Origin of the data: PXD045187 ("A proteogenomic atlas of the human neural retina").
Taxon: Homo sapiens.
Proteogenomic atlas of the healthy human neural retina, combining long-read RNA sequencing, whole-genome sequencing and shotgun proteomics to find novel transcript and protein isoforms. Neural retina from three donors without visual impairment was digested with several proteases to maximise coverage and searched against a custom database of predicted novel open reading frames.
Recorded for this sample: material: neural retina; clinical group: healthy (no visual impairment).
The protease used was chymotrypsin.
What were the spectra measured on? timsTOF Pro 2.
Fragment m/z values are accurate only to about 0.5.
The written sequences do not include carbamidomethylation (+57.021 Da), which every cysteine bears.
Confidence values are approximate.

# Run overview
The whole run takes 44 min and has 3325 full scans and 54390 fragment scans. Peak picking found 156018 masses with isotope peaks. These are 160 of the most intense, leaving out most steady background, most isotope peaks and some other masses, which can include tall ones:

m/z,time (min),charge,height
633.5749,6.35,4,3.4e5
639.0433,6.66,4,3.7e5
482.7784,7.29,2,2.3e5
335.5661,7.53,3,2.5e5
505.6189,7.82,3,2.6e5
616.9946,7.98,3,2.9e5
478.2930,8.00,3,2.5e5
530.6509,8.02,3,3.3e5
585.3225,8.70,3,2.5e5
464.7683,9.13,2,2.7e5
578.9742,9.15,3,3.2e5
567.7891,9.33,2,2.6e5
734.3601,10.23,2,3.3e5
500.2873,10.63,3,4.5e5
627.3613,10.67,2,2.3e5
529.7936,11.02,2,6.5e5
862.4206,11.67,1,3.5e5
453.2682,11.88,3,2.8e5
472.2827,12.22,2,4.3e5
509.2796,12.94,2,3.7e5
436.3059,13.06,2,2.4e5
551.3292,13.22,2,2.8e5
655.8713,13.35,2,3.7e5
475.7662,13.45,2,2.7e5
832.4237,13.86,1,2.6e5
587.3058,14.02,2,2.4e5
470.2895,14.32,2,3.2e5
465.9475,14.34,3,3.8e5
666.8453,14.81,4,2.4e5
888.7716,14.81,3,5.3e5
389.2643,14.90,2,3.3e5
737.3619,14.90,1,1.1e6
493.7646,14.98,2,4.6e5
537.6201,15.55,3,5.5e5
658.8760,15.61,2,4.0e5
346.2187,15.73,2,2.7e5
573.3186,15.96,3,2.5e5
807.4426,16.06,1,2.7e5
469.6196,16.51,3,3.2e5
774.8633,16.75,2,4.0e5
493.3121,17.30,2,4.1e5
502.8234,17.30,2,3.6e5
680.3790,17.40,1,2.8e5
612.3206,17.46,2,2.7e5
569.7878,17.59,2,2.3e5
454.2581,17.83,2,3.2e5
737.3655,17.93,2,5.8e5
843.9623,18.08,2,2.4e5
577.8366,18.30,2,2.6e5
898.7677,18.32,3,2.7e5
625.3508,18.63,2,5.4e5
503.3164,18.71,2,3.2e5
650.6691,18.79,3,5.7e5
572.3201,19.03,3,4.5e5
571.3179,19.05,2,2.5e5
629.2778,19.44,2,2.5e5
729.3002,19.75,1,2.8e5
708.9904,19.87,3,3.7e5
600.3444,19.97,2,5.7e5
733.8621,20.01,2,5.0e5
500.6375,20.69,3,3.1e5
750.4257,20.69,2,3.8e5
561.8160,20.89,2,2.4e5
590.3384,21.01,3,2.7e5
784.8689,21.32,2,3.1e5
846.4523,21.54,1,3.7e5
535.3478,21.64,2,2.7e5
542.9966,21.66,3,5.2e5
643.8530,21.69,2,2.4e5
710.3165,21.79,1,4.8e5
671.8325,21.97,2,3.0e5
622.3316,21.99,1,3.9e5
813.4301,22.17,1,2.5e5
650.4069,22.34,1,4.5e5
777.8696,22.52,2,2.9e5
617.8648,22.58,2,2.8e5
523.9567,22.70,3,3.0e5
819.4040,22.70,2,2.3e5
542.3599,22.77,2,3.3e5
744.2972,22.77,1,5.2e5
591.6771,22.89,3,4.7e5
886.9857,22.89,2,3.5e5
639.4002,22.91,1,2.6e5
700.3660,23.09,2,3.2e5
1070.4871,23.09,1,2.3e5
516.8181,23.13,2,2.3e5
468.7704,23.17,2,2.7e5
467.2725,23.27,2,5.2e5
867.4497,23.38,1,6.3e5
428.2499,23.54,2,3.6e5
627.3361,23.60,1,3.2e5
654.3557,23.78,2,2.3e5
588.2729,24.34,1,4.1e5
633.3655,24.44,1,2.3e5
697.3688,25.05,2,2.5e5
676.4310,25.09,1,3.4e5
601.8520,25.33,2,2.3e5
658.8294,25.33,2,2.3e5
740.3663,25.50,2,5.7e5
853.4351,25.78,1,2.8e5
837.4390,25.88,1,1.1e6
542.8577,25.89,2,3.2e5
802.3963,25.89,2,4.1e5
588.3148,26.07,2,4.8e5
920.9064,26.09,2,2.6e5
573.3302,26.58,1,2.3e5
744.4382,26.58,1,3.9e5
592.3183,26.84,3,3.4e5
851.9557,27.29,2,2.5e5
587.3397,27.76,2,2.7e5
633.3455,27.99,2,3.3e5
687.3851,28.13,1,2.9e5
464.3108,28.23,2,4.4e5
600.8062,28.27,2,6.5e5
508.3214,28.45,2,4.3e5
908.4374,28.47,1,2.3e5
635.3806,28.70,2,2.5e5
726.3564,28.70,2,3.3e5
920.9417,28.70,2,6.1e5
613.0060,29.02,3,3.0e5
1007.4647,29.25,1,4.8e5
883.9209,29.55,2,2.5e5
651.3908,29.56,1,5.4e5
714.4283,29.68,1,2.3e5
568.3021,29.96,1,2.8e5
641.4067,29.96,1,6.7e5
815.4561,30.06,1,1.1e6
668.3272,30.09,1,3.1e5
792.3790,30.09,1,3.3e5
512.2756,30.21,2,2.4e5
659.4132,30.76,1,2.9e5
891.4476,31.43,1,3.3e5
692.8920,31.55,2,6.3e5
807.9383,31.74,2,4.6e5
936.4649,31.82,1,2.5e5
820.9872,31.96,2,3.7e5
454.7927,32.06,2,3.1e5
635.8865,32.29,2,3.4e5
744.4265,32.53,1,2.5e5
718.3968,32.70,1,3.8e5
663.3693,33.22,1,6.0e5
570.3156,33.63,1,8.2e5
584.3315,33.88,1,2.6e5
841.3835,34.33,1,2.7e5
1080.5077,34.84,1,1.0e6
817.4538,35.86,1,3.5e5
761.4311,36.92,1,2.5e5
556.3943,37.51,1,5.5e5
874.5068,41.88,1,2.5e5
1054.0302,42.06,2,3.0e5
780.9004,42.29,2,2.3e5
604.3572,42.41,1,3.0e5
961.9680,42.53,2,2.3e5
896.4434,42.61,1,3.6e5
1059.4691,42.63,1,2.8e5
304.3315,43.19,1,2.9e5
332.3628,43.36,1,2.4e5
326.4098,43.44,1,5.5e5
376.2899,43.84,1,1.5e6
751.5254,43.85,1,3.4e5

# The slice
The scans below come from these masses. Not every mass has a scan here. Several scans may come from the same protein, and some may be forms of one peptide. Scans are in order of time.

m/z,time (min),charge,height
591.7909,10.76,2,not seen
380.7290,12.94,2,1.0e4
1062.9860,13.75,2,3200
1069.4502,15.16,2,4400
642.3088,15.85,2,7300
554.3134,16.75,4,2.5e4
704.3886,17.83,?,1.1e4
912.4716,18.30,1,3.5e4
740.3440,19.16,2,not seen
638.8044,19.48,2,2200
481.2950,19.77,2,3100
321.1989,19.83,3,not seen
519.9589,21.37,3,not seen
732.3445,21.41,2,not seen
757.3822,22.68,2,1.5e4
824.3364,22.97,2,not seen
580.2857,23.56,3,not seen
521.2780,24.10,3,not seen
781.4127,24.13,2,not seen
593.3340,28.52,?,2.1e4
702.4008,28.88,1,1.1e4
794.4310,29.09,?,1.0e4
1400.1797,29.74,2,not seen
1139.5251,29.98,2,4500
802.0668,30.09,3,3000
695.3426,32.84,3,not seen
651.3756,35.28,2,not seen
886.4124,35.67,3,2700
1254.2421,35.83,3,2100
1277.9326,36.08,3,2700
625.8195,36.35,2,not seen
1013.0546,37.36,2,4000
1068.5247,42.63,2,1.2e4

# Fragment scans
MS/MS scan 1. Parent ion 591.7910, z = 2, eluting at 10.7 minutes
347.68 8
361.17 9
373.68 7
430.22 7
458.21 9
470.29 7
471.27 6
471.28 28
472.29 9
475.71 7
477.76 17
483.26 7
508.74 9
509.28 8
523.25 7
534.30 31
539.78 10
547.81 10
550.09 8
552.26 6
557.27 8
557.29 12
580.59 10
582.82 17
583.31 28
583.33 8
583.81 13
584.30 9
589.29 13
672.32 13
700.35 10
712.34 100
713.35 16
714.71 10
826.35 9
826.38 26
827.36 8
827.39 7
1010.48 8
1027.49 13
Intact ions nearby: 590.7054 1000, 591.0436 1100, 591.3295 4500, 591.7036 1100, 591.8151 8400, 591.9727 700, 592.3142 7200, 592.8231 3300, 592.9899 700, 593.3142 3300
Candidate: DLKNPSDSAVH, 99%
From: Ubiquitin-associated protein 2-like (UBAP2L, Q14157)
Peak labels: 712.34 [y7] | 826.38 [y8] | 477.76 [y9++] | 534.30 [y10++] | 471.28 [b4] | 1027.49 [b10] | 347.68 [y7-H2O++] | 1010.48 [b10-NH3] | 582.82 [parent-H2O++] | 472.29 [b4 M+1] | 713.35 [y7 M+1] | 827.36 [y8 M+1]

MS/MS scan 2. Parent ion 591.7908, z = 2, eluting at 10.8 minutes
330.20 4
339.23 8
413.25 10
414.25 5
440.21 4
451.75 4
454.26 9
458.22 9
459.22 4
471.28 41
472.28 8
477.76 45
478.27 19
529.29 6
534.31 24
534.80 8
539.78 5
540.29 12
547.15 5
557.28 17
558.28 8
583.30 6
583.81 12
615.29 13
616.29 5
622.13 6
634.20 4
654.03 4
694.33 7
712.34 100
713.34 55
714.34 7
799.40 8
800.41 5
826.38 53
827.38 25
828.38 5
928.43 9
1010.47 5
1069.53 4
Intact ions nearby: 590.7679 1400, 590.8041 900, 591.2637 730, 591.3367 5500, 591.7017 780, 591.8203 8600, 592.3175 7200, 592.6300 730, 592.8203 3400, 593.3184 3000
The same precursor as scan 1 and at about the same time. Recurring here: scan 1's b4, y7, y8, y9++ and y10++.
Candidate: DLKNPSDSAVH, 99%
From: Ubiquitin-associated protein 2-like (UBAP2L, Q14157)
Peak labels: 413.25 [y4] | 615.29 [y6] | 712.34 [y7] | 826.38 [y8] | 477.76 [y9++] | 534.31 [y10++] | 471.28 [b4] | 928.43 [b9] | 694.33 [y7-H2O] | 339.23 [b3-H2O] | 454.26 [b4-NH3] | 1010.47 [b10-NH3] | 540.29 [a5] | 472.28 [b4 M+1] | 616.29 [y6 M+1] | 713.34 [y7 M+1] | 827.38 [y8 M+1]

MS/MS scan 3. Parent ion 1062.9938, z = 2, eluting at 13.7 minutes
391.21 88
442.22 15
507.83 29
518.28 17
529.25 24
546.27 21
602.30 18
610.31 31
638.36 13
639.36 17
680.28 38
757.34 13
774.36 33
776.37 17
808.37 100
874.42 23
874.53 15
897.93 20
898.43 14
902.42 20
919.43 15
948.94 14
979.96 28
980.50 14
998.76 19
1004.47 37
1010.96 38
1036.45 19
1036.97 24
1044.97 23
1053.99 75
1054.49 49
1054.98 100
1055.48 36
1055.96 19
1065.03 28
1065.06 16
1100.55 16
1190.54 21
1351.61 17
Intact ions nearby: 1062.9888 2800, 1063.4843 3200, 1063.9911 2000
Candidate: QTTQSVEGATGSAVKSDSPSTS, 99%
From: Ubiquitin-associated protein 2-like (UBAP2L, Q14157)
Peak labels: 391.21 [y4] | 680.28 [y7] | 808.37 [y8] | 1351.61 [y15] | 897.93 [y19++] | 948.94 [y20++] | 546.27 [b5] | 774.36 [b7] | 902.42 [b9] | 1010.96 [b21++] | 442.22 [b4-NH3] | 529.25 [b5-NH3] | 757.34 [b7-NH3] | 518.28 [a5] | 874.42 [a9] | 1190.54 [a13] | 1053.99 [parent-H2O++] | 1054.98 [parent-NH3++]

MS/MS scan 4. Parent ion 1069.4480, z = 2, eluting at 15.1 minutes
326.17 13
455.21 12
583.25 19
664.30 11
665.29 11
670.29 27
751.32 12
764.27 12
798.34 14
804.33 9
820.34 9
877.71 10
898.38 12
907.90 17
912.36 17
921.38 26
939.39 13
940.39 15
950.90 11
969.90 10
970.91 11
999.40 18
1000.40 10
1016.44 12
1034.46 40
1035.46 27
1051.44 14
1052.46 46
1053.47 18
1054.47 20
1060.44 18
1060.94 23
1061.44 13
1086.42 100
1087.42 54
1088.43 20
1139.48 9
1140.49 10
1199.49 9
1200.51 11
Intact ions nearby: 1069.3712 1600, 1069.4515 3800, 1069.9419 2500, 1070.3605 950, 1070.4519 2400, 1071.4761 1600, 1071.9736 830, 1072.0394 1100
Candidate: TSTASESSSTISSNQSQESGY, 99%
From: Ubiquitin-associated protein 2-like (UBAP2L, Q14157)
Peak labels: 326.17 [y3] | 455.21 [y4] | 583.25 [y5] | 670.29 [y6] | 798.34 [y7] | 912.36 [y8] | 999.40 [y9] | 1086.42 [y10] | 1199.49 [y11] | 664.30 [b7] | 751.32 [b8] | 939.39 [b10] | 1052.46 [b11] | 1139.48 [b12] | 820.34 [b9-H2O] | 921.38 [b10-H2O] | 1034.46 [b11-H2O] | 1060.44 [parent-H2O++] | 1000.40 [y9 M+1] | 1035.46 [b11-H2O M+1] | 1053.47 [b11 M+1] | 1087.42 [y10 M+1]

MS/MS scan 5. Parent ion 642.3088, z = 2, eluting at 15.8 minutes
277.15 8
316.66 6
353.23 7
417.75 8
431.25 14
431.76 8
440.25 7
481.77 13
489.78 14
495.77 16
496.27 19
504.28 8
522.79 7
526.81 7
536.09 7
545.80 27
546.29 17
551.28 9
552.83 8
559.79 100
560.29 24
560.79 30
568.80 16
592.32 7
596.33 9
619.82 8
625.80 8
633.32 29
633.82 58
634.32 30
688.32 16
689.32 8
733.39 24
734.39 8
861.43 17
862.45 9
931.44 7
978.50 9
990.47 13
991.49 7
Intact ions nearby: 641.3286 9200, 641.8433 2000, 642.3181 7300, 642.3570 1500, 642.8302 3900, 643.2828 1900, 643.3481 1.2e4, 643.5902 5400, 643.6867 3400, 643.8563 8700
Candidate: [-17.0265]-QQISRHQEQF, 99%
From: UV excision repair protein RAD23 homolog A (RAD23A, P54725)
Peak labels: 551.28 [y4] | 688.32 [y5] | 931.44 [y7] | 522.79 [y8++] | 353.23 [b3] | 440.25 [b4] | 596.33 [b5] | 733.39 [b6] | 861.43 [b7] | 431.25 [b7++] | 990.47 [b8] | 495.77 [b8++] | 559.79 [b9++] | 277.15 [y2-NH3] | 633.32 [parent-H2O++] | 689.32 [y5 M+1] | 734.39 [b6 M+1] | 862.45 [b7 M+1] | 991.49 [b8 M+1]

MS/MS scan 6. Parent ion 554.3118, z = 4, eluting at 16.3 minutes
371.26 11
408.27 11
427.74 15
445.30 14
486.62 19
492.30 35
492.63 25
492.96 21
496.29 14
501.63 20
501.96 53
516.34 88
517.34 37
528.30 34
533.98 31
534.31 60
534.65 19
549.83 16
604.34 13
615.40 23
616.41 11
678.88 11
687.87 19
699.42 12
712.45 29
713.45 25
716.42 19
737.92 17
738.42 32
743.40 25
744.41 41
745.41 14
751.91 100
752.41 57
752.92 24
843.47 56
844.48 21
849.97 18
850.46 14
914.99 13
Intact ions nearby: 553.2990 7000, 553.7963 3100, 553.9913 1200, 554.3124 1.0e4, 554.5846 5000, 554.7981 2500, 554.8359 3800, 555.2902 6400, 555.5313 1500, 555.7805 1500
Candidate: KEKIEAEKGRDAFPVAGQKL, 90%
From: UV excision repair protein RAD23 homolog A (RAD23A, P54725)
Peak labels: 445.30 [y4] | 516.34 [y5] | 615.40 [y6] | 712.45 [y7] | 914.99 [y17++] | 699.42 [b6] | 751.91 [b13++] | 501.96 [b13+++] | 534.31 [b14+++] | 371.26 [y3-NH3] | 549.83 [parent-H2O++++] | 517.34 [y5 M+1] | 616.41 [y6 M+1]

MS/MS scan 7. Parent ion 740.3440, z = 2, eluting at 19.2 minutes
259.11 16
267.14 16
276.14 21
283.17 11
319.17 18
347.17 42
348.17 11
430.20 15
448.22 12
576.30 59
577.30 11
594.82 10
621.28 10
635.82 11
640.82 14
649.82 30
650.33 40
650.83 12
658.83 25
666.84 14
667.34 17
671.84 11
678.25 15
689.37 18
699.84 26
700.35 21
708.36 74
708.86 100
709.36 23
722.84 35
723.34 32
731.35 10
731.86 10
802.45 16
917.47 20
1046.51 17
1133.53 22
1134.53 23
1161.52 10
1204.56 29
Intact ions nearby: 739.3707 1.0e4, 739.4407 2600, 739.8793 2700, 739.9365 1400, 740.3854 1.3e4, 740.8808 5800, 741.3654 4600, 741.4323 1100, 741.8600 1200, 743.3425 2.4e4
Candidate: M[+15.9949]QASEDLLKEHY, 99%
From: Nucleoside diphosphate kinase A (NME1, P15531) (or a close relative)
Peak labels: 448.22 [y3] | 576.30 [y4] | 689.37 [y5] | 802.45 [y6] | 917.47 [y7] | 1046.51 [y8] | 1133.53 [y9] | 1204.56 [y10] | 666.84 [y11++] | 276.14 [b2] | 347.17 [b3] | 678.25 [b6] | 1161.52 [b10] | 649.82 [b11++] | 430.20 [y3-H2O] | 259.11 [b2-NH3] | 319.17 [y2 or a3] | 731.35 [parent-H2O++] | 577.30 [y4 M+1]

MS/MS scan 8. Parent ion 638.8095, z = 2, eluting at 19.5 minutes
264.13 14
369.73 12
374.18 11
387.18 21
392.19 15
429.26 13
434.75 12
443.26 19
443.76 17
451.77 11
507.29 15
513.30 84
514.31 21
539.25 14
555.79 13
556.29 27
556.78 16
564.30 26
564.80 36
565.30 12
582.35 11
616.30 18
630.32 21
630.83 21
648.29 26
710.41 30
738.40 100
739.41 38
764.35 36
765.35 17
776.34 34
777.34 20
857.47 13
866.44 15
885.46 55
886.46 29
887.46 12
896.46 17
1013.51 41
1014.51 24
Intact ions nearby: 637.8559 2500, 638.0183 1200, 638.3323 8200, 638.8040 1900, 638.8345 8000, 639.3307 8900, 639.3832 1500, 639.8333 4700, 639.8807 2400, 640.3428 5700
Candidate: LRDQPQFQNM, 99%
From: UV excision repair protein RAD23 homolog A (RAD23A, P54725)
Peak labels: 264.13 [y2] | 392.19 [y3] | 539.25 [y4] | 764.35 [y6] | 513.30 [b4] | 738.40 [b6] | 369.73 [b6++] | 885.46 [b7] | 443.26 [b7++] | 1013.51 [b8] | 507.29 [b8++] | 564.30 [b9++] | 374.18 [y3-H2O] | 710.41 [a6] | 857.47 [a7] | 582.35 [y9++ or a5] | 514.31 [b4 M+1] | 739.41 [b6 M+1] | 765.35 [y6 M+1] | 886.46 [b7 M+1] | 1014.51 [b8 M+1]

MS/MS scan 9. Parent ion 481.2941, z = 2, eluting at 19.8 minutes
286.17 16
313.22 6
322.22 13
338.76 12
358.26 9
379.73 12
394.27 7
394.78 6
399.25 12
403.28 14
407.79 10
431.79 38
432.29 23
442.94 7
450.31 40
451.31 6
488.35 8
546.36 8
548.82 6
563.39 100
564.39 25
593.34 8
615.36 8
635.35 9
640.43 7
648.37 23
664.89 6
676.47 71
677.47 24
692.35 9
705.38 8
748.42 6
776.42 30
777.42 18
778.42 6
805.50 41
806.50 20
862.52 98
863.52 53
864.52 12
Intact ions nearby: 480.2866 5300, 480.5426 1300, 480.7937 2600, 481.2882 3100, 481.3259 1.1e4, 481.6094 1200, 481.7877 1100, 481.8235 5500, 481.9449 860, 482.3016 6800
Candidate: VGEIIKRF, 99%
From: Nucleoside diphosphate kinase A (NME1, P15531) (or a close relative)
Peak labels: 322.22 [y2] | 450.31 [y3] | 563.39 [y4] | 676.47 [y5] | 338.76 [y5++] | 805.50 [y6] | 403.28 [y6++] | 862.52 [y7] | 431.79 [y7++] | 286.17 [b3] | 399.25 [b4] | 640.43 [b6] | 432.29 [y3-H2O] | 546.36 [y4-NH3] | 394.27 [y6-H2O++] | 451.31 [y3 M+1] | 564.39 [y4 M+1] | 677.47 [y5 M+1] | 806.50 [y6 M+1] | 863.52 [y7 M+1]

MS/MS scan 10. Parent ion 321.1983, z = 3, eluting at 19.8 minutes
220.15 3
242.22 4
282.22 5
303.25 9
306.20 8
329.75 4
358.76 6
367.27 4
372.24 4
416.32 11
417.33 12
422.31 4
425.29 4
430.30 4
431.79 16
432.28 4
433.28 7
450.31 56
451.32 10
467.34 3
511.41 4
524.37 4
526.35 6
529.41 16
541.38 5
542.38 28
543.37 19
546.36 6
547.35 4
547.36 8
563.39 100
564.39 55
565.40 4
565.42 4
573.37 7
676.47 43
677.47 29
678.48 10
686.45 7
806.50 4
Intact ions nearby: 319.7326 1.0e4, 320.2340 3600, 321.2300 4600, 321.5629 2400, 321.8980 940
The same neutral mass as scan 9, in a different charge state and at about the same time. The peaks in common include that scan's y3, y4, y5 and y7++.
Candidate: VGEIIKRF, 99%
From: Nucleoside diphosphate kinase A (NME1, P15531) (or a close relative)
Peak labels: 450.31 [y3] | 563.39 [y4] | 676.47 [y5] | 431.79 [y7++] | 433.28 [y3-NH3] | 451.32 [y3 M+1]

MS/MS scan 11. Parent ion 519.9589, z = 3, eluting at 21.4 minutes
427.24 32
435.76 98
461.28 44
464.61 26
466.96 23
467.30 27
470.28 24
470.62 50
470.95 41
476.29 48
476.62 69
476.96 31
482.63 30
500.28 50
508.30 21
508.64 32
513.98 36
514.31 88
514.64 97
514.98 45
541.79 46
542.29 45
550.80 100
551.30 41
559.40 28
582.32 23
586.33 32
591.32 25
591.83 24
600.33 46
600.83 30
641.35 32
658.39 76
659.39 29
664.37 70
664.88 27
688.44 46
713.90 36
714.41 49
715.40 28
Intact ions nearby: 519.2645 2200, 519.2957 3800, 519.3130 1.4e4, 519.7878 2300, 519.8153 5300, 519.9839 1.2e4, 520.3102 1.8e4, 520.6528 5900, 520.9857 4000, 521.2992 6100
Candidate: KIRMEPDETVKVL, 99%
From: UV excision repair protein RAD23 homolog A (RAD23A, P54725)
Peak labels: 559.40 [y5] | 688.44 [y6] | 658.39 [b5] | 435.76 [b7++] | 500.28 [b8++] | 550.80 [b9++] | 600.33 [b10++] | 664.37 [b11++] | 713.90 [b12++] | 591.32 [b10-H2O++] | 659.39 [b5 M+1]

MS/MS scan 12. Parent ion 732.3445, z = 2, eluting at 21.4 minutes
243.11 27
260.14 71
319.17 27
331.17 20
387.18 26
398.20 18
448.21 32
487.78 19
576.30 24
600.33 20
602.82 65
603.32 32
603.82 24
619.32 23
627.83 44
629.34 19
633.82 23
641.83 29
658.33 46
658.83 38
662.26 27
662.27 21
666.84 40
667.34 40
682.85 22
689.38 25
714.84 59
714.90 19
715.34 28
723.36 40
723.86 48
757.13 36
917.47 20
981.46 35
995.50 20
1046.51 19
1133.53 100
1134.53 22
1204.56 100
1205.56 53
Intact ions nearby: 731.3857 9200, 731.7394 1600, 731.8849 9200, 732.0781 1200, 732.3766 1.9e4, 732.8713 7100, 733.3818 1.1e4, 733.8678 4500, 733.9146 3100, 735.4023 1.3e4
Against scan 7, this peptide measures about 16.00 Da lighter. Recurring here: scan 7's y3, y4, y5, y7, y8, y9, y10 and y11++. Shifted by that mass, divided by the ion's charge: that scan's b2 to 260.14, b3 to 331.17, b6 to 662.26, b11++ to 641.83.
Candidate: MQASEDLLKEHY, 99%
From: Nucleoside diphosphate kinase A (NME1, P15531) (or a close relative)
Peak labels: 319.17 [y2] | 448.21 [y3] | 576.30 [y4] | 689.38 [y5] | 917.47 [y7] | 1046.51 [y8] | 1133.53 [y9] | 1204.56 [y10] | 602.82 [y10++] | 666.84 [y11++] | 260.14 [b2] | 331.17 [b3] | 662.26 [b6] | 641.83 [b11++] | 243.11 [b2-NH3] | 723.36 [parent-H2O++] | 1134.53 [y9 M+1] | 1205.56 [y10 M+1]

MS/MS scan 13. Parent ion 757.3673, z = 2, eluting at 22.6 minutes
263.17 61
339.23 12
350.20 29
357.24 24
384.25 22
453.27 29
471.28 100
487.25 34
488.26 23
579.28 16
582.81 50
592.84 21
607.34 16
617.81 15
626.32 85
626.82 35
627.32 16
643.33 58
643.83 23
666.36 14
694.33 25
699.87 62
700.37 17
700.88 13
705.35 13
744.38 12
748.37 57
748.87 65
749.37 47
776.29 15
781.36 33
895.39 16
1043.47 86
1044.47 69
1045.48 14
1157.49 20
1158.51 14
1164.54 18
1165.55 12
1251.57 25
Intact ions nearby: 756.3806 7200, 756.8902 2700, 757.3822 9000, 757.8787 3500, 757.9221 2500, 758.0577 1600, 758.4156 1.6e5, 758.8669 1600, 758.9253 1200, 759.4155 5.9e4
Compared with scan 1, the neutral mass is about 331.15 Da heavier. Shared peaks include scan 1's b4. Moved by the same mass, divided by the ion's charge: scan 1's y7 to 1043.47 (y10 here), y8 to 1157.49 (y11 here), y9++ to 643.33 (y12++ here), y10++ to 699.87 (y13++ here).
Candidate: DLKNPSDSAVHSPF, 99%
From: Ubiquitin-associated protein 2-like (UBAP2L, Q14157)
Peak labels: 263.17 [y2] | 350.20 [y3] | 487.25 [y4] | 744.38 [y7] | 1043.47 [y10] | 1157.49 [y11] | 579.28 [y11++] | 643.33 [y12++] | 699.87 [y13++] | 357.24 [b3] | 471.28 [b4] | 1164.54 [b11] | 582.81 [b11++] | 1251.57 [b12] | 626.32 [b12++] | 339.23 [b3-H2O] | 453.27 [b4-H2O] | 748.37 [parent-H2O++] | 1044.47 [y10 M+1] | 1158.51 [y11 M+1] | 1165.55 [b11 M+1]

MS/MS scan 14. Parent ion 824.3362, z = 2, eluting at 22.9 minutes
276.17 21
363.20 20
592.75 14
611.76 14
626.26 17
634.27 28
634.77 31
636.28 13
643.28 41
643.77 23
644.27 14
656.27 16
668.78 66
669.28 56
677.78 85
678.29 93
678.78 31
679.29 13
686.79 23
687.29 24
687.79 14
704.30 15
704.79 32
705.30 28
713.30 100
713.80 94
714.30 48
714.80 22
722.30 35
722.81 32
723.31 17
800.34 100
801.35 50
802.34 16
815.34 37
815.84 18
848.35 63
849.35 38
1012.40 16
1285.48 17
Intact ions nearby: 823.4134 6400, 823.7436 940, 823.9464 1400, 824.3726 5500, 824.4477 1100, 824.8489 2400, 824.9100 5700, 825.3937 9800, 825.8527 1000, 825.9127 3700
Candidate: NNTGHFEPDDGTSAW, 90%
From: Ubiquitin-associated protein 2-like (UBAP2L, Q14157)
Peak labels: 276.17 [y2] | 363.20 [y3] | 636.28 [y6] | 848.35 [y8] | 800.34 [b7] | 1012.40 [b9] | 592.75 [b11++] | 1285.48 [b12] | 686.79 [b13++] | 722.30 [b14++] | 643.28 [b12++ or a6] | 815.34 [parent-H2O++] | 801.35 [b7 M+1] | 849.35 [y8 M+1]

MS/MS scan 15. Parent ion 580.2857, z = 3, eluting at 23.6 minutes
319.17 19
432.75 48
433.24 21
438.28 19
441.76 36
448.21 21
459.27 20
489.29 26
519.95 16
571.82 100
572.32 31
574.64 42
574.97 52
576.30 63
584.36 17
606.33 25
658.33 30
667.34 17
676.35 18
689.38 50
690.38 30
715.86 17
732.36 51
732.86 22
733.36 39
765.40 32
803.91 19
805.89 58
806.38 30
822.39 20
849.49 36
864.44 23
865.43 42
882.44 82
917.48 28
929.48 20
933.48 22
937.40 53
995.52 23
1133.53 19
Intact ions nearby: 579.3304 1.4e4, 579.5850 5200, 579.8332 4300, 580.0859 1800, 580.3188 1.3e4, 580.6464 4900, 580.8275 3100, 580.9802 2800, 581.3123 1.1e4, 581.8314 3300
Compared with scan 12, the neutral mass is about 275.16 Da heavier. Shared peaks include scan 12's y2, y3, y4, y5, y7 and y9. Shifted by that mass: scan 12's b3 to 606.33 (b5 here), b6 to 937.40 (b8 here).
Candidate: KFMQASEDLLKEHY, 99%
From: Nucleoside diphosphate kinase A (NME1, P15531) (or a close relative)
Peak labels: 319.17 [y2] | 448.21 [y3] | 576.30 [y4] | 689.38 [y5] | 917.48 [y7] | 459.27 [y7++] | 1133.53 [y9] | 732.36 [y12++] | 805.89 [y13++] | 606.33 [b5] | 822.39 [b7] | 937.40 [b8] | 519.95 [b13+++] | 676.35 [b6-NH3] | 574.64 [parent-H2O+++]

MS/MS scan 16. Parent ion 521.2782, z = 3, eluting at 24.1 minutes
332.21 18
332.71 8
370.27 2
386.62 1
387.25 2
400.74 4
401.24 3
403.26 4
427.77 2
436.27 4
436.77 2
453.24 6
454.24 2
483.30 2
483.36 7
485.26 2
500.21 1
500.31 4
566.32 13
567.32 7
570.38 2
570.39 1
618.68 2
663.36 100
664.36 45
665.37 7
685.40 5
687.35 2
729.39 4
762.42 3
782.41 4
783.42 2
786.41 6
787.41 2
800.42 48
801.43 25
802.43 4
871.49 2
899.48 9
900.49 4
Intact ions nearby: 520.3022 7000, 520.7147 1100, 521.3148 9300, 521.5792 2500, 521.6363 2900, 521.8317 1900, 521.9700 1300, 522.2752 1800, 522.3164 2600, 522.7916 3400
Candidate: AGKILSDDVPIRDY, 99%
From: UV excision repair protein RAD23 homolog A (RAD23A, P54725)
Peak labels: 453.24 [y3] | 566.32 [y4] | 663.36 [y5] | 332.21 [y5++] | 762.42 [y6] | 370.27 [b4] | 483.36 [b5] | 570.38 [b6] | 685.40 [b7] | 800.42 [b8] | 400.74 [b8++] | 899.48 [b9] | 436.27 [y3-NH3] | 782.41 [b8-H2O] | 454.24 [y3 M+1] | 664.36 [y5 M+1] | 801.43 [b8 M+1] | 900.49 [b9 M+1]

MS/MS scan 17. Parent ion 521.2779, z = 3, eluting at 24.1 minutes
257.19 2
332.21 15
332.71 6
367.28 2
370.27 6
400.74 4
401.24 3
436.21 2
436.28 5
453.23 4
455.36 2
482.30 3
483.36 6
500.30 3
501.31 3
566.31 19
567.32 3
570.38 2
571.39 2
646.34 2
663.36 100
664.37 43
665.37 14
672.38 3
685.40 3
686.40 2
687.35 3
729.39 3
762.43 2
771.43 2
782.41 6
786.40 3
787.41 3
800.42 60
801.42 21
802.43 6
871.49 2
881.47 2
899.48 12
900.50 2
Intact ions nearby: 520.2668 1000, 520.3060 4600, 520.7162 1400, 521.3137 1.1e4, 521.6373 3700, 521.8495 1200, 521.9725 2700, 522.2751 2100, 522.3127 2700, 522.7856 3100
The same precursor as scan 16 and at about the same time. Recurring here: scan 16's b8, b8++, b9, y3, y4, y5, y5++ and y6.
Candidate: AGKILSDDVPIRDY, 99%
From: UV excision repair protein RAD23 homolog A (RAD23A, P54725)
Peak labels: 453.23 [y3] | 566.31 [y4] | 663.36 [y5] | 332.21 [y5++] | 762.43 [y6] | 257.19 [b3] | 370.27 [b4] | 483.36 [b5] | 570.38 [b6] | 685.40 [b7] | 800.42 [b8] | 400.74 [b8++] | 899.48 [b9] | 436.28 [y3-NH3] | 782.41 [b8-H2O] | 567.32 [y4 M+1] | 664.37 [y5 M+1] | 801.42 [b8 M+1] | 900.50 [b9 M+1]

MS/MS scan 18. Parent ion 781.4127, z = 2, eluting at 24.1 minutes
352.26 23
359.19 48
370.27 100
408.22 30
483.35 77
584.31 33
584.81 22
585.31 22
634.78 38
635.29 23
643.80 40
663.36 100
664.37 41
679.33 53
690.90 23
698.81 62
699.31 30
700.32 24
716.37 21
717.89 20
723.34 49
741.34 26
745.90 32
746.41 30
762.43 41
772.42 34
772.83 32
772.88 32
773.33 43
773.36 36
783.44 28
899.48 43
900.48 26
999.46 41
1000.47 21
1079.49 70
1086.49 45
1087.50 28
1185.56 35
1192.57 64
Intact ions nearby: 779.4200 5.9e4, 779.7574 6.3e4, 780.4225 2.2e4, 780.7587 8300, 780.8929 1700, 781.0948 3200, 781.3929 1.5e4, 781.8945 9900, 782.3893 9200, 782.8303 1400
Same neutral mass as scan 17, in a different charge state and at about the same time. The peaks in common include scan 17's b4, b5, b9, y5 and y6.
Candidate: AGKILSDDVPIRDY, 90%
From: UV excision repair protein RAD23 homolog A (RAD23A, P54725)
Peak labels: 663.36 [y5] | 762.43 [y6] | 1079.49 [y9] | 1192.57 [y10] | 745.90 [y13++] | 370.27 [b4] | 483.35 [b5] | 899.48 [b9] | 690.90 [b13++] | 352.26 [b4-H2O] | 783.44 [b8-NH3] | 772.42 [parent-H2O++] | 664.37 [y5 M+1] | 900.48 [b9 M+1]

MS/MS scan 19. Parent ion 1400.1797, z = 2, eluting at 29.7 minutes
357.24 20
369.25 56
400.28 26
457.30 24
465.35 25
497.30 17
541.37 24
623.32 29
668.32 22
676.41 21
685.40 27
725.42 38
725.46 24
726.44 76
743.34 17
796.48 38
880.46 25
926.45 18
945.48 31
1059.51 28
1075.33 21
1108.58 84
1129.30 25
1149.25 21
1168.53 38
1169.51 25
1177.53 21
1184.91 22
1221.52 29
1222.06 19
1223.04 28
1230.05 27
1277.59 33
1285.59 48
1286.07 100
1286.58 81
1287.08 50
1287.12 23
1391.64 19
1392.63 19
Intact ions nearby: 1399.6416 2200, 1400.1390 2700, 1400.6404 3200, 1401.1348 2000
Candidate: LGKTPSTMENDSSNLDPSQAPSLAQPL at M+1, 90%
From: Ubiquitin-associated protein 2-like (UBAP2L, Q14157)
Peak labels: 357.24 [y3] | 541.37 [y5] | 725.42 [y7] | 796.48 [y8] | 1108.58 [y11] | 400.28 [b4] | 497.30 [b5] | 685.40 [b7] | 945.48 [b9] | 1059.51 [b10] | 1286.07 [b25++] | 668.32 [b7-NH3] | 1391.64 [parent-NH3++]

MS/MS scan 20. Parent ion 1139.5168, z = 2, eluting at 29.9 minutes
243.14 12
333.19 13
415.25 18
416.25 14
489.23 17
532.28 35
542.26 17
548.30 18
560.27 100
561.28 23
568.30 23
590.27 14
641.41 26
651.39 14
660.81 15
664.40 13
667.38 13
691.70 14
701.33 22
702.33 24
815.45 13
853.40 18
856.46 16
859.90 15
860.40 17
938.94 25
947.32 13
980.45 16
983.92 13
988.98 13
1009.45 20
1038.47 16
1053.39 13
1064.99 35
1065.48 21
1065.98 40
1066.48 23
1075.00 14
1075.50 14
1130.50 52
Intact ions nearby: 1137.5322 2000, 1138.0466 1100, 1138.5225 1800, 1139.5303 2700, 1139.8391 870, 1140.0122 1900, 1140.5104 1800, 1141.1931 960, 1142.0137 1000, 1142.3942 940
Candidate: no reliable match

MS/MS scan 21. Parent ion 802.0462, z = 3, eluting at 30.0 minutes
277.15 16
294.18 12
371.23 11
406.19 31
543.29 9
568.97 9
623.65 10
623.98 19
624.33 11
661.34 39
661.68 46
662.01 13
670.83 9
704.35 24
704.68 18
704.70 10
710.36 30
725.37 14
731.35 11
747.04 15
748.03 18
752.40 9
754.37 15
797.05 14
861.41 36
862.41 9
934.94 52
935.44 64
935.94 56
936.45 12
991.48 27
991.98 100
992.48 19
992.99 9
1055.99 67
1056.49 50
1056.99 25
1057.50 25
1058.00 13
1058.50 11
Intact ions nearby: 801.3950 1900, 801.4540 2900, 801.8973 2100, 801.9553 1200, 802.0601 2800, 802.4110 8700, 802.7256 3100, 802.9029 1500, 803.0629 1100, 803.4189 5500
Candidate: GKGFGDVGEAKGGSTTGSQFLEQF, 90%
From: Ubiquitin-associated protein 2-like (UBAP2L, Q14157)
Peak labels: 294.18 [y2] | 661.34 [b7] | 725.37 [b16++] | 861.41 [b19++] | 934.94 [b20++] | 991.98 [b21++] | 1055.99 [b22++] | 704.68 [b22+++]

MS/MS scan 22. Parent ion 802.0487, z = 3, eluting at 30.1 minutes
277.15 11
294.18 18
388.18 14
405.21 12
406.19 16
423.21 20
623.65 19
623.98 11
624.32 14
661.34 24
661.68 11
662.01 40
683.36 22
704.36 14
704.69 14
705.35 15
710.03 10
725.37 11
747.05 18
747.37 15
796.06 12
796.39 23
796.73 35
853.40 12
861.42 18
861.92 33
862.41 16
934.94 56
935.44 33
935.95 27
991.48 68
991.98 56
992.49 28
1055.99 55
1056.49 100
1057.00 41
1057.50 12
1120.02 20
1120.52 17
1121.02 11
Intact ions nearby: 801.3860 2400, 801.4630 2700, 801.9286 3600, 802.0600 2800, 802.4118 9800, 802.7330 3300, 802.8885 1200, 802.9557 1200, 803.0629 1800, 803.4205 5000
The same precursor as scan 21 and at about the same time. Shared peaks include that scan's b7, b16++, b19++, b20++, b22++, b22+++ and y2.
Candidate: GKGFGDVGEAKGGSTTGSQFLEQF, 90%
From: Ubiquitin-associated protein 2-like (UBAP2L, Q14157)
Peak labels: 294.18 [y2] | 423.21 [y3] | 683.36 [y5] | 1056.49 [y9] | 661.34 [b7] | 624.32 [b14++] | 725.37 [b16++] | 861.42 [b19++] | 934.94 [b20++] | 991.48 [b21++] | 661.68 [b21+++] | 1055.99 [b22++] | 704.36 [b22+++] | 1120.02 [b23++] | 747.05 [b23+++] | 277.15 [y2-NH3] | 405.21 [y3-H2O] | 406.19 [y3-NH3] | 796.39 [parent-H2O+++]

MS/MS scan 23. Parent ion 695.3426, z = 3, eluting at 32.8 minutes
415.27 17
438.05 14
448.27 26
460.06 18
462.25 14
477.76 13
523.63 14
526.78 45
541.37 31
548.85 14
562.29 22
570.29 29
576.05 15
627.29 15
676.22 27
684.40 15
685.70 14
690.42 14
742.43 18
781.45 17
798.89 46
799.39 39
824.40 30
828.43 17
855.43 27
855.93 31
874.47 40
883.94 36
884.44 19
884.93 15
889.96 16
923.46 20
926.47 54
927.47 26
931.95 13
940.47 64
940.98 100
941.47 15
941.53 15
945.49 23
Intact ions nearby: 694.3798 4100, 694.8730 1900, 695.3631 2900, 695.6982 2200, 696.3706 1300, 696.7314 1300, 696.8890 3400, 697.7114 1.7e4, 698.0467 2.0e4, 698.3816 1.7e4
Candidate: NIIHGSDSVESAEKEIGLW, 99%
From: Nucleoside diphosphate kinase A (NME1, P15531)
Peak labels: 874.47 [y7] | 945.49 [y8] | 824.40 [b8] | 923.46 [b9] | 462.25 [b9++] | 526.78 [b10++] | 570.29 [b11++] | 798.89 [b15++] | 855.43 [b16++] | 883.94 [b17++] | 940.47 [b18++]

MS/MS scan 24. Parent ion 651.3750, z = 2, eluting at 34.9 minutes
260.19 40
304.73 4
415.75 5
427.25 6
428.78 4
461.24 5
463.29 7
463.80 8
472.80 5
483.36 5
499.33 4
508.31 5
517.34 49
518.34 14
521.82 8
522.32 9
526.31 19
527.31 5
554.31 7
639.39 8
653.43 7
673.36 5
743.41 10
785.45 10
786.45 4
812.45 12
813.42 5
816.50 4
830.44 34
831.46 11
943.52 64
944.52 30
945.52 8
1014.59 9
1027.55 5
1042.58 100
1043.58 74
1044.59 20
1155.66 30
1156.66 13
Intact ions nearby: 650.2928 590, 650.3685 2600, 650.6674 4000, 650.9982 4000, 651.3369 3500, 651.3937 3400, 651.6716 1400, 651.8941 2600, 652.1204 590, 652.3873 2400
Candidate: KALGFPESLVIQ, 99%
From: UV excision repair protein RAD23 homolog A (RAD23A, P54725)
Peak labels: 260.19 [y2] | 785.45 [y7] | 517.34 [b5] | 743.41 [b7] | 830.44 [b8] | 415.75 [b8++] | 943.52 [b9] | 1042.58 [b10] | 521.82 [b10++] | 1155.66 [b11] | 499.33 [b5-H2O] | 812.45 [b8-H2O] | 1014.59 [a10] | 518.34 [b5 M+1] | 786.45 [y7 M+1] | 831.46 [b8 M+1] | 944.52 [b9 M+1] | 1043.58 [b10 M+1]

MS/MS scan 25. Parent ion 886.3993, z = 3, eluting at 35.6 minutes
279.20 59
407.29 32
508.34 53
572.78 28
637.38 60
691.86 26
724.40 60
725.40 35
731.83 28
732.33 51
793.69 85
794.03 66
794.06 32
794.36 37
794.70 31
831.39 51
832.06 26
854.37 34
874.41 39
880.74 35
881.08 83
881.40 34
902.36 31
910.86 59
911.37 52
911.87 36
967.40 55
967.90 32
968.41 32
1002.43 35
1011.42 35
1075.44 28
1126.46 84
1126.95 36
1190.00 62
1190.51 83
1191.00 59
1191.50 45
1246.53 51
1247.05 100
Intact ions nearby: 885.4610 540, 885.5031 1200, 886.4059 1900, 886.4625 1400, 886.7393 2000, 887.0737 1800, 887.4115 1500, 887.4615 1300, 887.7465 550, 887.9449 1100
Candidate: RTATEEWGTEDWNEDLSETKIF, 90%
From: Ubiquitin-associated protein 2-like (UBAP2L, Q14157)
Peak labels: 279.20 [y2] | 407.29 [y3] | 508.34 [y4] | 637.38 [y5] | 724.40 [y6] | 874.41 [b7] | 731.83 [b12++] | 910.86 [b15++] | 967.40 [b16++] | 1011.42 [b17++] | 1075.44 [b18++] | 1126.46 [b19++] | 1190.51 [b20++] | 794.03 [b20+++] | 1247.05 [b21++] | 880.74 [parent-H2O+++] | 725.40 [y6 M+1]

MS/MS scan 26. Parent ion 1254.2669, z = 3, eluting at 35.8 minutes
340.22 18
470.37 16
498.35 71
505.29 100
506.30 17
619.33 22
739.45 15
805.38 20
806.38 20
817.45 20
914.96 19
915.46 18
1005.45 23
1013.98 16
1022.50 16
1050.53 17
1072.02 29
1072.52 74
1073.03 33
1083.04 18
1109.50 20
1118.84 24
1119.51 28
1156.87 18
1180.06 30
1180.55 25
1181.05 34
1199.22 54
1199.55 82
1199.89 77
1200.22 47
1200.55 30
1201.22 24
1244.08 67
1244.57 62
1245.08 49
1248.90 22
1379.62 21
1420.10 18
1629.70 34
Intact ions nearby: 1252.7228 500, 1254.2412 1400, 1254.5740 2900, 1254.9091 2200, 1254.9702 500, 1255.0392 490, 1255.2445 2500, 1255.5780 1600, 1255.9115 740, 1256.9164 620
Candidate: LLTGIPGSPEPEHGSVQESQVSEQPATEAGENPLEF, 90%
From: a variant or close relative of UV excision repair protein RAD23 homolog A (RAD23A, P54725)
Peak labels: 505.29 [y4] | 619.33 [y5] | 805.38 [y7] | 1005.45 [y9] | 498.35 [b5] | 739.45 [b8] | 914.96 [b18++] | 1022.50 [b20++] | 1072.52 [b21++] | 1180.06 [b23++] | 1244.08 [b24++] | 470.37 [a5] | 1013.98 [b20-NH3++ or b20-H2O++] | 506.30 [y4 M+1]

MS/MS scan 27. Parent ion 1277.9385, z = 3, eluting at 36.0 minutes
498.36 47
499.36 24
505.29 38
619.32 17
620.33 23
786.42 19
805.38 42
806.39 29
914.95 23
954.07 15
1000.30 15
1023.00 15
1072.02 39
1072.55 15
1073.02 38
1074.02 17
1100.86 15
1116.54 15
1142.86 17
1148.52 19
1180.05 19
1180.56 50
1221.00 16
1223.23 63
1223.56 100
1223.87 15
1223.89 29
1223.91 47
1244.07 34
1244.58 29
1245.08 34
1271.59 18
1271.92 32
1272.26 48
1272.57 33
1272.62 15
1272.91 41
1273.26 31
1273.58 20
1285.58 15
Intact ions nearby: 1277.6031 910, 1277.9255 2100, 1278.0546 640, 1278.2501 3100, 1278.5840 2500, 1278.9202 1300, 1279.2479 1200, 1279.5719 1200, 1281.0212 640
Candidate: LLTGIPGSPEPEHGSVQESQVSEQPATEAAGENPLEF, 90%
From: UV excision repair protein RAD23 homolog A (RAD23A, P54725)
Peak labels: 505.29 [y4] | 619.32 [y5] | 805.38 [y7] | 498.36 [b5] | 786.42 [b16++] | 914.95 [b18++] | 1072.02 [b21++] | 1180.56 [b23++] | 1244.07 [b24++] | 1272.26 [parent-H2O+++]

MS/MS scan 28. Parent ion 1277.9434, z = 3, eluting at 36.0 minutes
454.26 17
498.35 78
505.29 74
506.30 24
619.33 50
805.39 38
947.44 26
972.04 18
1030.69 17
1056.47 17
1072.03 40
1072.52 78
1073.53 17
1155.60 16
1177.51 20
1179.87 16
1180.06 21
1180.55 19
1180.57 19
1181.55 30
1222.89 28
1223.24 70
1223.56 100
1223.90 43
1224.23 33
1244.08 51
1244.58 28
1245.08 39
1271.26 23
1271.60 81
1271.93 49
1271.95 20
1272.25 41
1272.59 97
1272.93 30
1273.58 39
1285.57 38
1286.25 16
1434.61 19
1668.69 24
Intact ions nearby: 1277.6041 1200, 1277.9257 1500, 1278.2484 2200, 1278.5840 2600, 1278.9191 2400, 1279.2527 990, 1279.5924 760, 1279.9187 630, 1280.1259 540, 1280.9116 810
The same precursor as scan 27 and at about the same time. The peaks in common include scan 27's b5, b23++, b24++, y4, y5 and y7.
Candidate: LLTGIPGSPEPEHGSVQESQVSEQPATEAAGENPLEF, 90%
From: UV excision repair protein RAD23 homolog A (RAD23A, P54725)
Peak labels: 505.29 [y4] | 619.33 [y5] | 805.39 [y7] | 947.44 [y9] | 1177.51 [y11] | 498.35 [b5] | 1072.52 [b21++] | 1180.06 [b23++] | 1244.08 [b24++] | 1271.93 [parent-H2O+++] | 506.30 [y4 M+1]

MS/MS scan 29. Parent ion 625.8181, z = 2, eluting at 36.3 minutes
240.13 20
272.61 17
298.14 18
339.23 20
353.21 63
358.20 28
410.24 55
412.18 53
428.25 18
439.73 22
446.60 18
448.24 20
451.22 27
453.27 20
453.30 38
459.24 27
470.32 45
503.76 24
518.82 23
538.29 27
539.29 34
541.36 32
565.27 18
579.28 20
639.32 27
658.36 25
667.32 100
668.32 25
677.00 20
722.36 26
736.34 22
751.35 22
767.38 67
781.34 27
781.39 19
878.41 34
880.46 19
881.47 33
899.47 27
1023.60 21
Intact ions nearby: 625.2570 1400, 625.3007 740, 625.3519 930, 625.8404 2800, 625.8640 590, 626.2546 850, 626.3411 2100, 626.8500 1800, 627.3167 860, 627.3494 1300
Candidate: [-17.0265]-QQLGQENPQLL, 99%
From: UV excision repair protein RAD23 homolog A (RAD23A, P54725)
Peak labels: 470.32 [y4] | 240.13 [b2] | 353.21 [b3] | 410.24 [b4] | 538.29 [b5] | 667.32 [b6] | 781.34 [b7] | 878.41 [b8] | 453.30 [y4-NH3] | 880.46 [y8-H2O] | 881.47 [y8-NH3] | 639.32 [a6] | 668.32 [b6 M+1]

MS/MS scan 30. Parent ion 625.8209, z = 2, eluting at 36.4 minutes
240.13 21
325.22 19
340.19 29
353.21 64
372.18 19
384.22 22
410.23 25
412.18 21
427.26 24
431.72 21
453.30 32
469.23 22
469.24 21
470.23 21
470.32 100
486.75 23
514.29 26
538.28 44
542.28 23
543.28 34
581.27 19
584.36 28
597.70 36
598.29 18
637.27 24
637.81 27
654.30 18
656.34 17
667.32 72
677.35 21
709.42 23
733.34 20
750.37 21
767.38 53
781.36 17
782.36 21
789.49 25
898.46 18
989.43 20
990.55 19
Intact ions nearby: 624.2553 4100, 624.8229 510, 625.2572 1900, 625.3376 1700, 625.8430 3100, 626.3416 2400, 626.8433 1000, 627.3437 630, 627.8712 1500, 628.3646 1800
Same precursor as scan 29 and at about the same time. Shared peaks include that scan's b2, b3, b4, b5, b6, b7 and y4.
Candidate: [-17.0265]-QQLGQENPQLL, 99%
From: UV excision repair protein RAD23 homolog A (RAD23A, P54725)
Peak labels: 470.32 [y4] | 584.36 [y5] | 898.46 [y8] | 240.13 [b2] | 353.21 [b3] | 410.23 [b4] | 538.28 [b5] | 667.32 [b6] | 781.36 [b7] | 453.30 [y4-NH3] | 989.43 [b9-NH3] | 325.22 [a3]

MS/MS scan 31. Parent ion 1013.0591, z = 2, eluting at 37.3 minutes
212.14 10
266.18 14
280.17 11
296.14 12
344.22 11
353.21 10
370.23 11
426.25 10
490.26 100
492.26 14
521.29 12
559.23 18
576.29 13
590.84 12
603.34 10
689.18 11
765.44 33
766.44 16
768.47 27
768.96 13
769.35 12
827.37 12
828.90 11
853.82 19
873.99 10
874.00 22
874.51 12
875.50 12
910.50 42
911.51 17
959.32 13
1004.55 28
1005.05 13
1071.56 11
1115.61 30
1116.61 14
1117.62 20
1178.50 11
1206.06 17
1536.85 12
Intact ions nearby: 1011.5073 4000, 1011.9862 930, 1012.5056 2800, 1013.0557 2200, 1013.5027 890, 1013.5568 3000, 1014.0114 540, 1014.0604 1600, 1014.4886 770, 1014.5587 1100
Candidate: SGKAPPNLPPGVPPLLPNPY, 90%
From: Ubiquitin-associated protein 2-like (UBAP2L, Q14157)
Peak labels: 490.26 [y4] | 603.34 [y5] | 910.50 [y8] | 344.22 [b4] | 765.44 [b8] | 1115.61 [b12] | 768.47 [b16++] | 874.00 [b18++] | 521.29 [b6-NH3] | 766.44 [b8 M+1] | 911.51 [y8 M+1] | 1116.61 [b12 M+1]

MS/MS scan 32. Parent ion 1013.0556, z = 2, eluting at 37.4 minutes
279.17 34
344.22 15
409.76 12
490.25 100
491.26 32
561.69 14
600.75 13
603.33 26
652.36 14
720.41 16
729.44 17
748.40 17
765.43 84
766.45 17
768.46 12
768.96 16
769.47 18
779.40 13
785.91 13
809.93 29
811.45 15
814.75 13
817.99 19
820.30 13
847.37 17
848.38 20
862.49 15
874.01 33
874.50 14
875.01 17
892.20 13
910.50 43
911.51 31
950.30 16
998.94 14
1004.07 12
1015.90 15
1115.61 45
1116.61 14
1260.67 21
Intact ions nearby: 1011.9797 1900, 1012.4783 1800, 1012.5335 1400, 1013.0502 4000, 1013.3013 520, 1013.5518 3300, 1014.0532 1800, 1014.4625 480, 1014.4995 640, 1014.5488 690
Same precursor as scan 31 and at about the same time. The peaks in common include scan 31's b4, b8, b12, b16++, b18++, y4, y5 and y8.
Candidate: SGKAPPNLPPGVPPLLPNPY, 90%
From: Ubiquitin-associated protein 2-like (UBAP2L, Q14157)
Peak labels: 279.17 [y2] | 490.25 [y4] | 603.33 [y5] | 910.50 [y8] | 1260.67 [y12] | 344.22 [b4] | 652.36 [b7] | 765.43 [b8] | 862.49 [b9] | 1115.61 [b12] | 768.46 [b16++] | 874.01 [b18++] | 748.40 [b8-NH3] | 1004.07 [parent-H2O++] | 491.26 [y4 M+1] | 766.45 [b8 M+1] | 911.51 [y8 M+1] | 1116.61 [b12 M+1]

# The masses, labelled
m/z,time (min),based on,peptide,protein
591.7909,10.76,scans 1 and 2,DLKNPSDSAVH,UBAP2L
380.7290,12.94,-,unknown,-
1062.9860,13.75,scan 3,QTTQSVEGATGSAVKSDSPSTS,UBAP2L
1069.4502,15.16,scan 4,TSTASESSSTISSNQSQESGY,UBAP2L
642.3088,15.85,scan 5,[-17.0265]-QQISRHQEQF,RAD23A
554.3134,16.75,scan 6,KEKIEAEKGRDAFPVAGQKL,RAD23A
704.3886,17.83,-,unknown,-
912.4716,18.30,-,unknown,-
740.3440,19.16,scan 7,M[+15.9949]QASEDLLKEHY,NME1 (or a close relative)
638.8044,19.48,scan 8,LRDQPQFQNM,RAD23A
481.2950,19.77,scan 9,VGEIIKRF,NME1 (or a close relative)
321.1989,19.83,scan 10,VGEIIKRF,NME1 (or a close relative)
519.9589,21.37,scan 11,KIRMEPDETVKVL,RAD23A
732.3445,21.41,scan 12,MQASEDLLKEHY,NME1 (or a close relative)
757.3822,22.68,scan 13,DLKNPSDSAVHSPF,UBAP2L
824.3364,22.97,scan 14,NNTGHFEPDDGTSAW,UBAP2L
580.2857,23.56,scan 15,KFMQASEDLLKEHY,NME1 (or a close relative)
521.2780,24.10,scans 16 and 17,AGKILSDDVPIRDY,RAD23A
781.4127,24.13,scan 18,AGKILSDDVPIRDY,RAD23A
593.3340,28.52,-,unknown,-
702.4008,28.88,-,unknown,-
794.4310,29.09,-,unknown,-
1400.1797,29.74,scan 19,LGKTPSTMENDSSNLDPSQAPSLAQPL at M+1,UBAP2L
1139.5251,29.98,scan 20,unknown,-
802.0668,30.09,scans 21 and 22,GKGFGDVGEAKGGSTTGSQFLEQF,UBAP2L
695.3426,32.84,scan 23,NIIHGSDSVESAEKEIGLW,NME1
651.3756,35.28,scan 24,KALGFPESLVIQ,RAD23A
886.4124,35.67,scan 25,RTATEEWGTEDWNEDLSETKIF,UBAP2L
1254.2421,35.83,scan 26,LLTGIPGSPEPEHGSVQESQVSEQPATEAGENPLEF,a variant or close relative of RAD23A
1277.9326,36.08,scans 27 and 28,LLTGIPGSPEPEHGSVQESQVSEQPATEAAGENPLEF,RAD23A
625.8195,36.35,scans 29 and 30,[-17.0265]-QQLGQENPQLL,RAD23A
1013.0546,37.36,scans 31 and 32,SGKAPPNLPPGVPPLLPNPY,UBAP2L
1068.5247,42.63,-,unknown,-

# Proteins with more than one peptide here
- Scans 1, 2, 3, 4, 13, 14, 19, 21, 22, 25, 31 and 32: 9 peptides of Ubiquitin-associated protein 2-like (UBAP2L, Q14157). These scans cover residues 223-259, 288-314, 343-366, 405-418, 551-571, 630-651 and 784-803 of its 1087 residues.
- Scans 5, 6, 8, 11, 16, 17, 18, 24, 26, 27, 28, 29 and 30: 9 peptides of UV excision repair protein RAD23 homolog A (RAD23A, P54725) or of its close relatives.
- Scans 7, 9, 10, 12, 15 and 23: 4 peptides of Nucleoside diphosphate kinase A (NME1, P15531). These scans cover residues 21-28, 39-52 and 115-133 of its 152 residues. 3 of the peptides could also come from a close relative.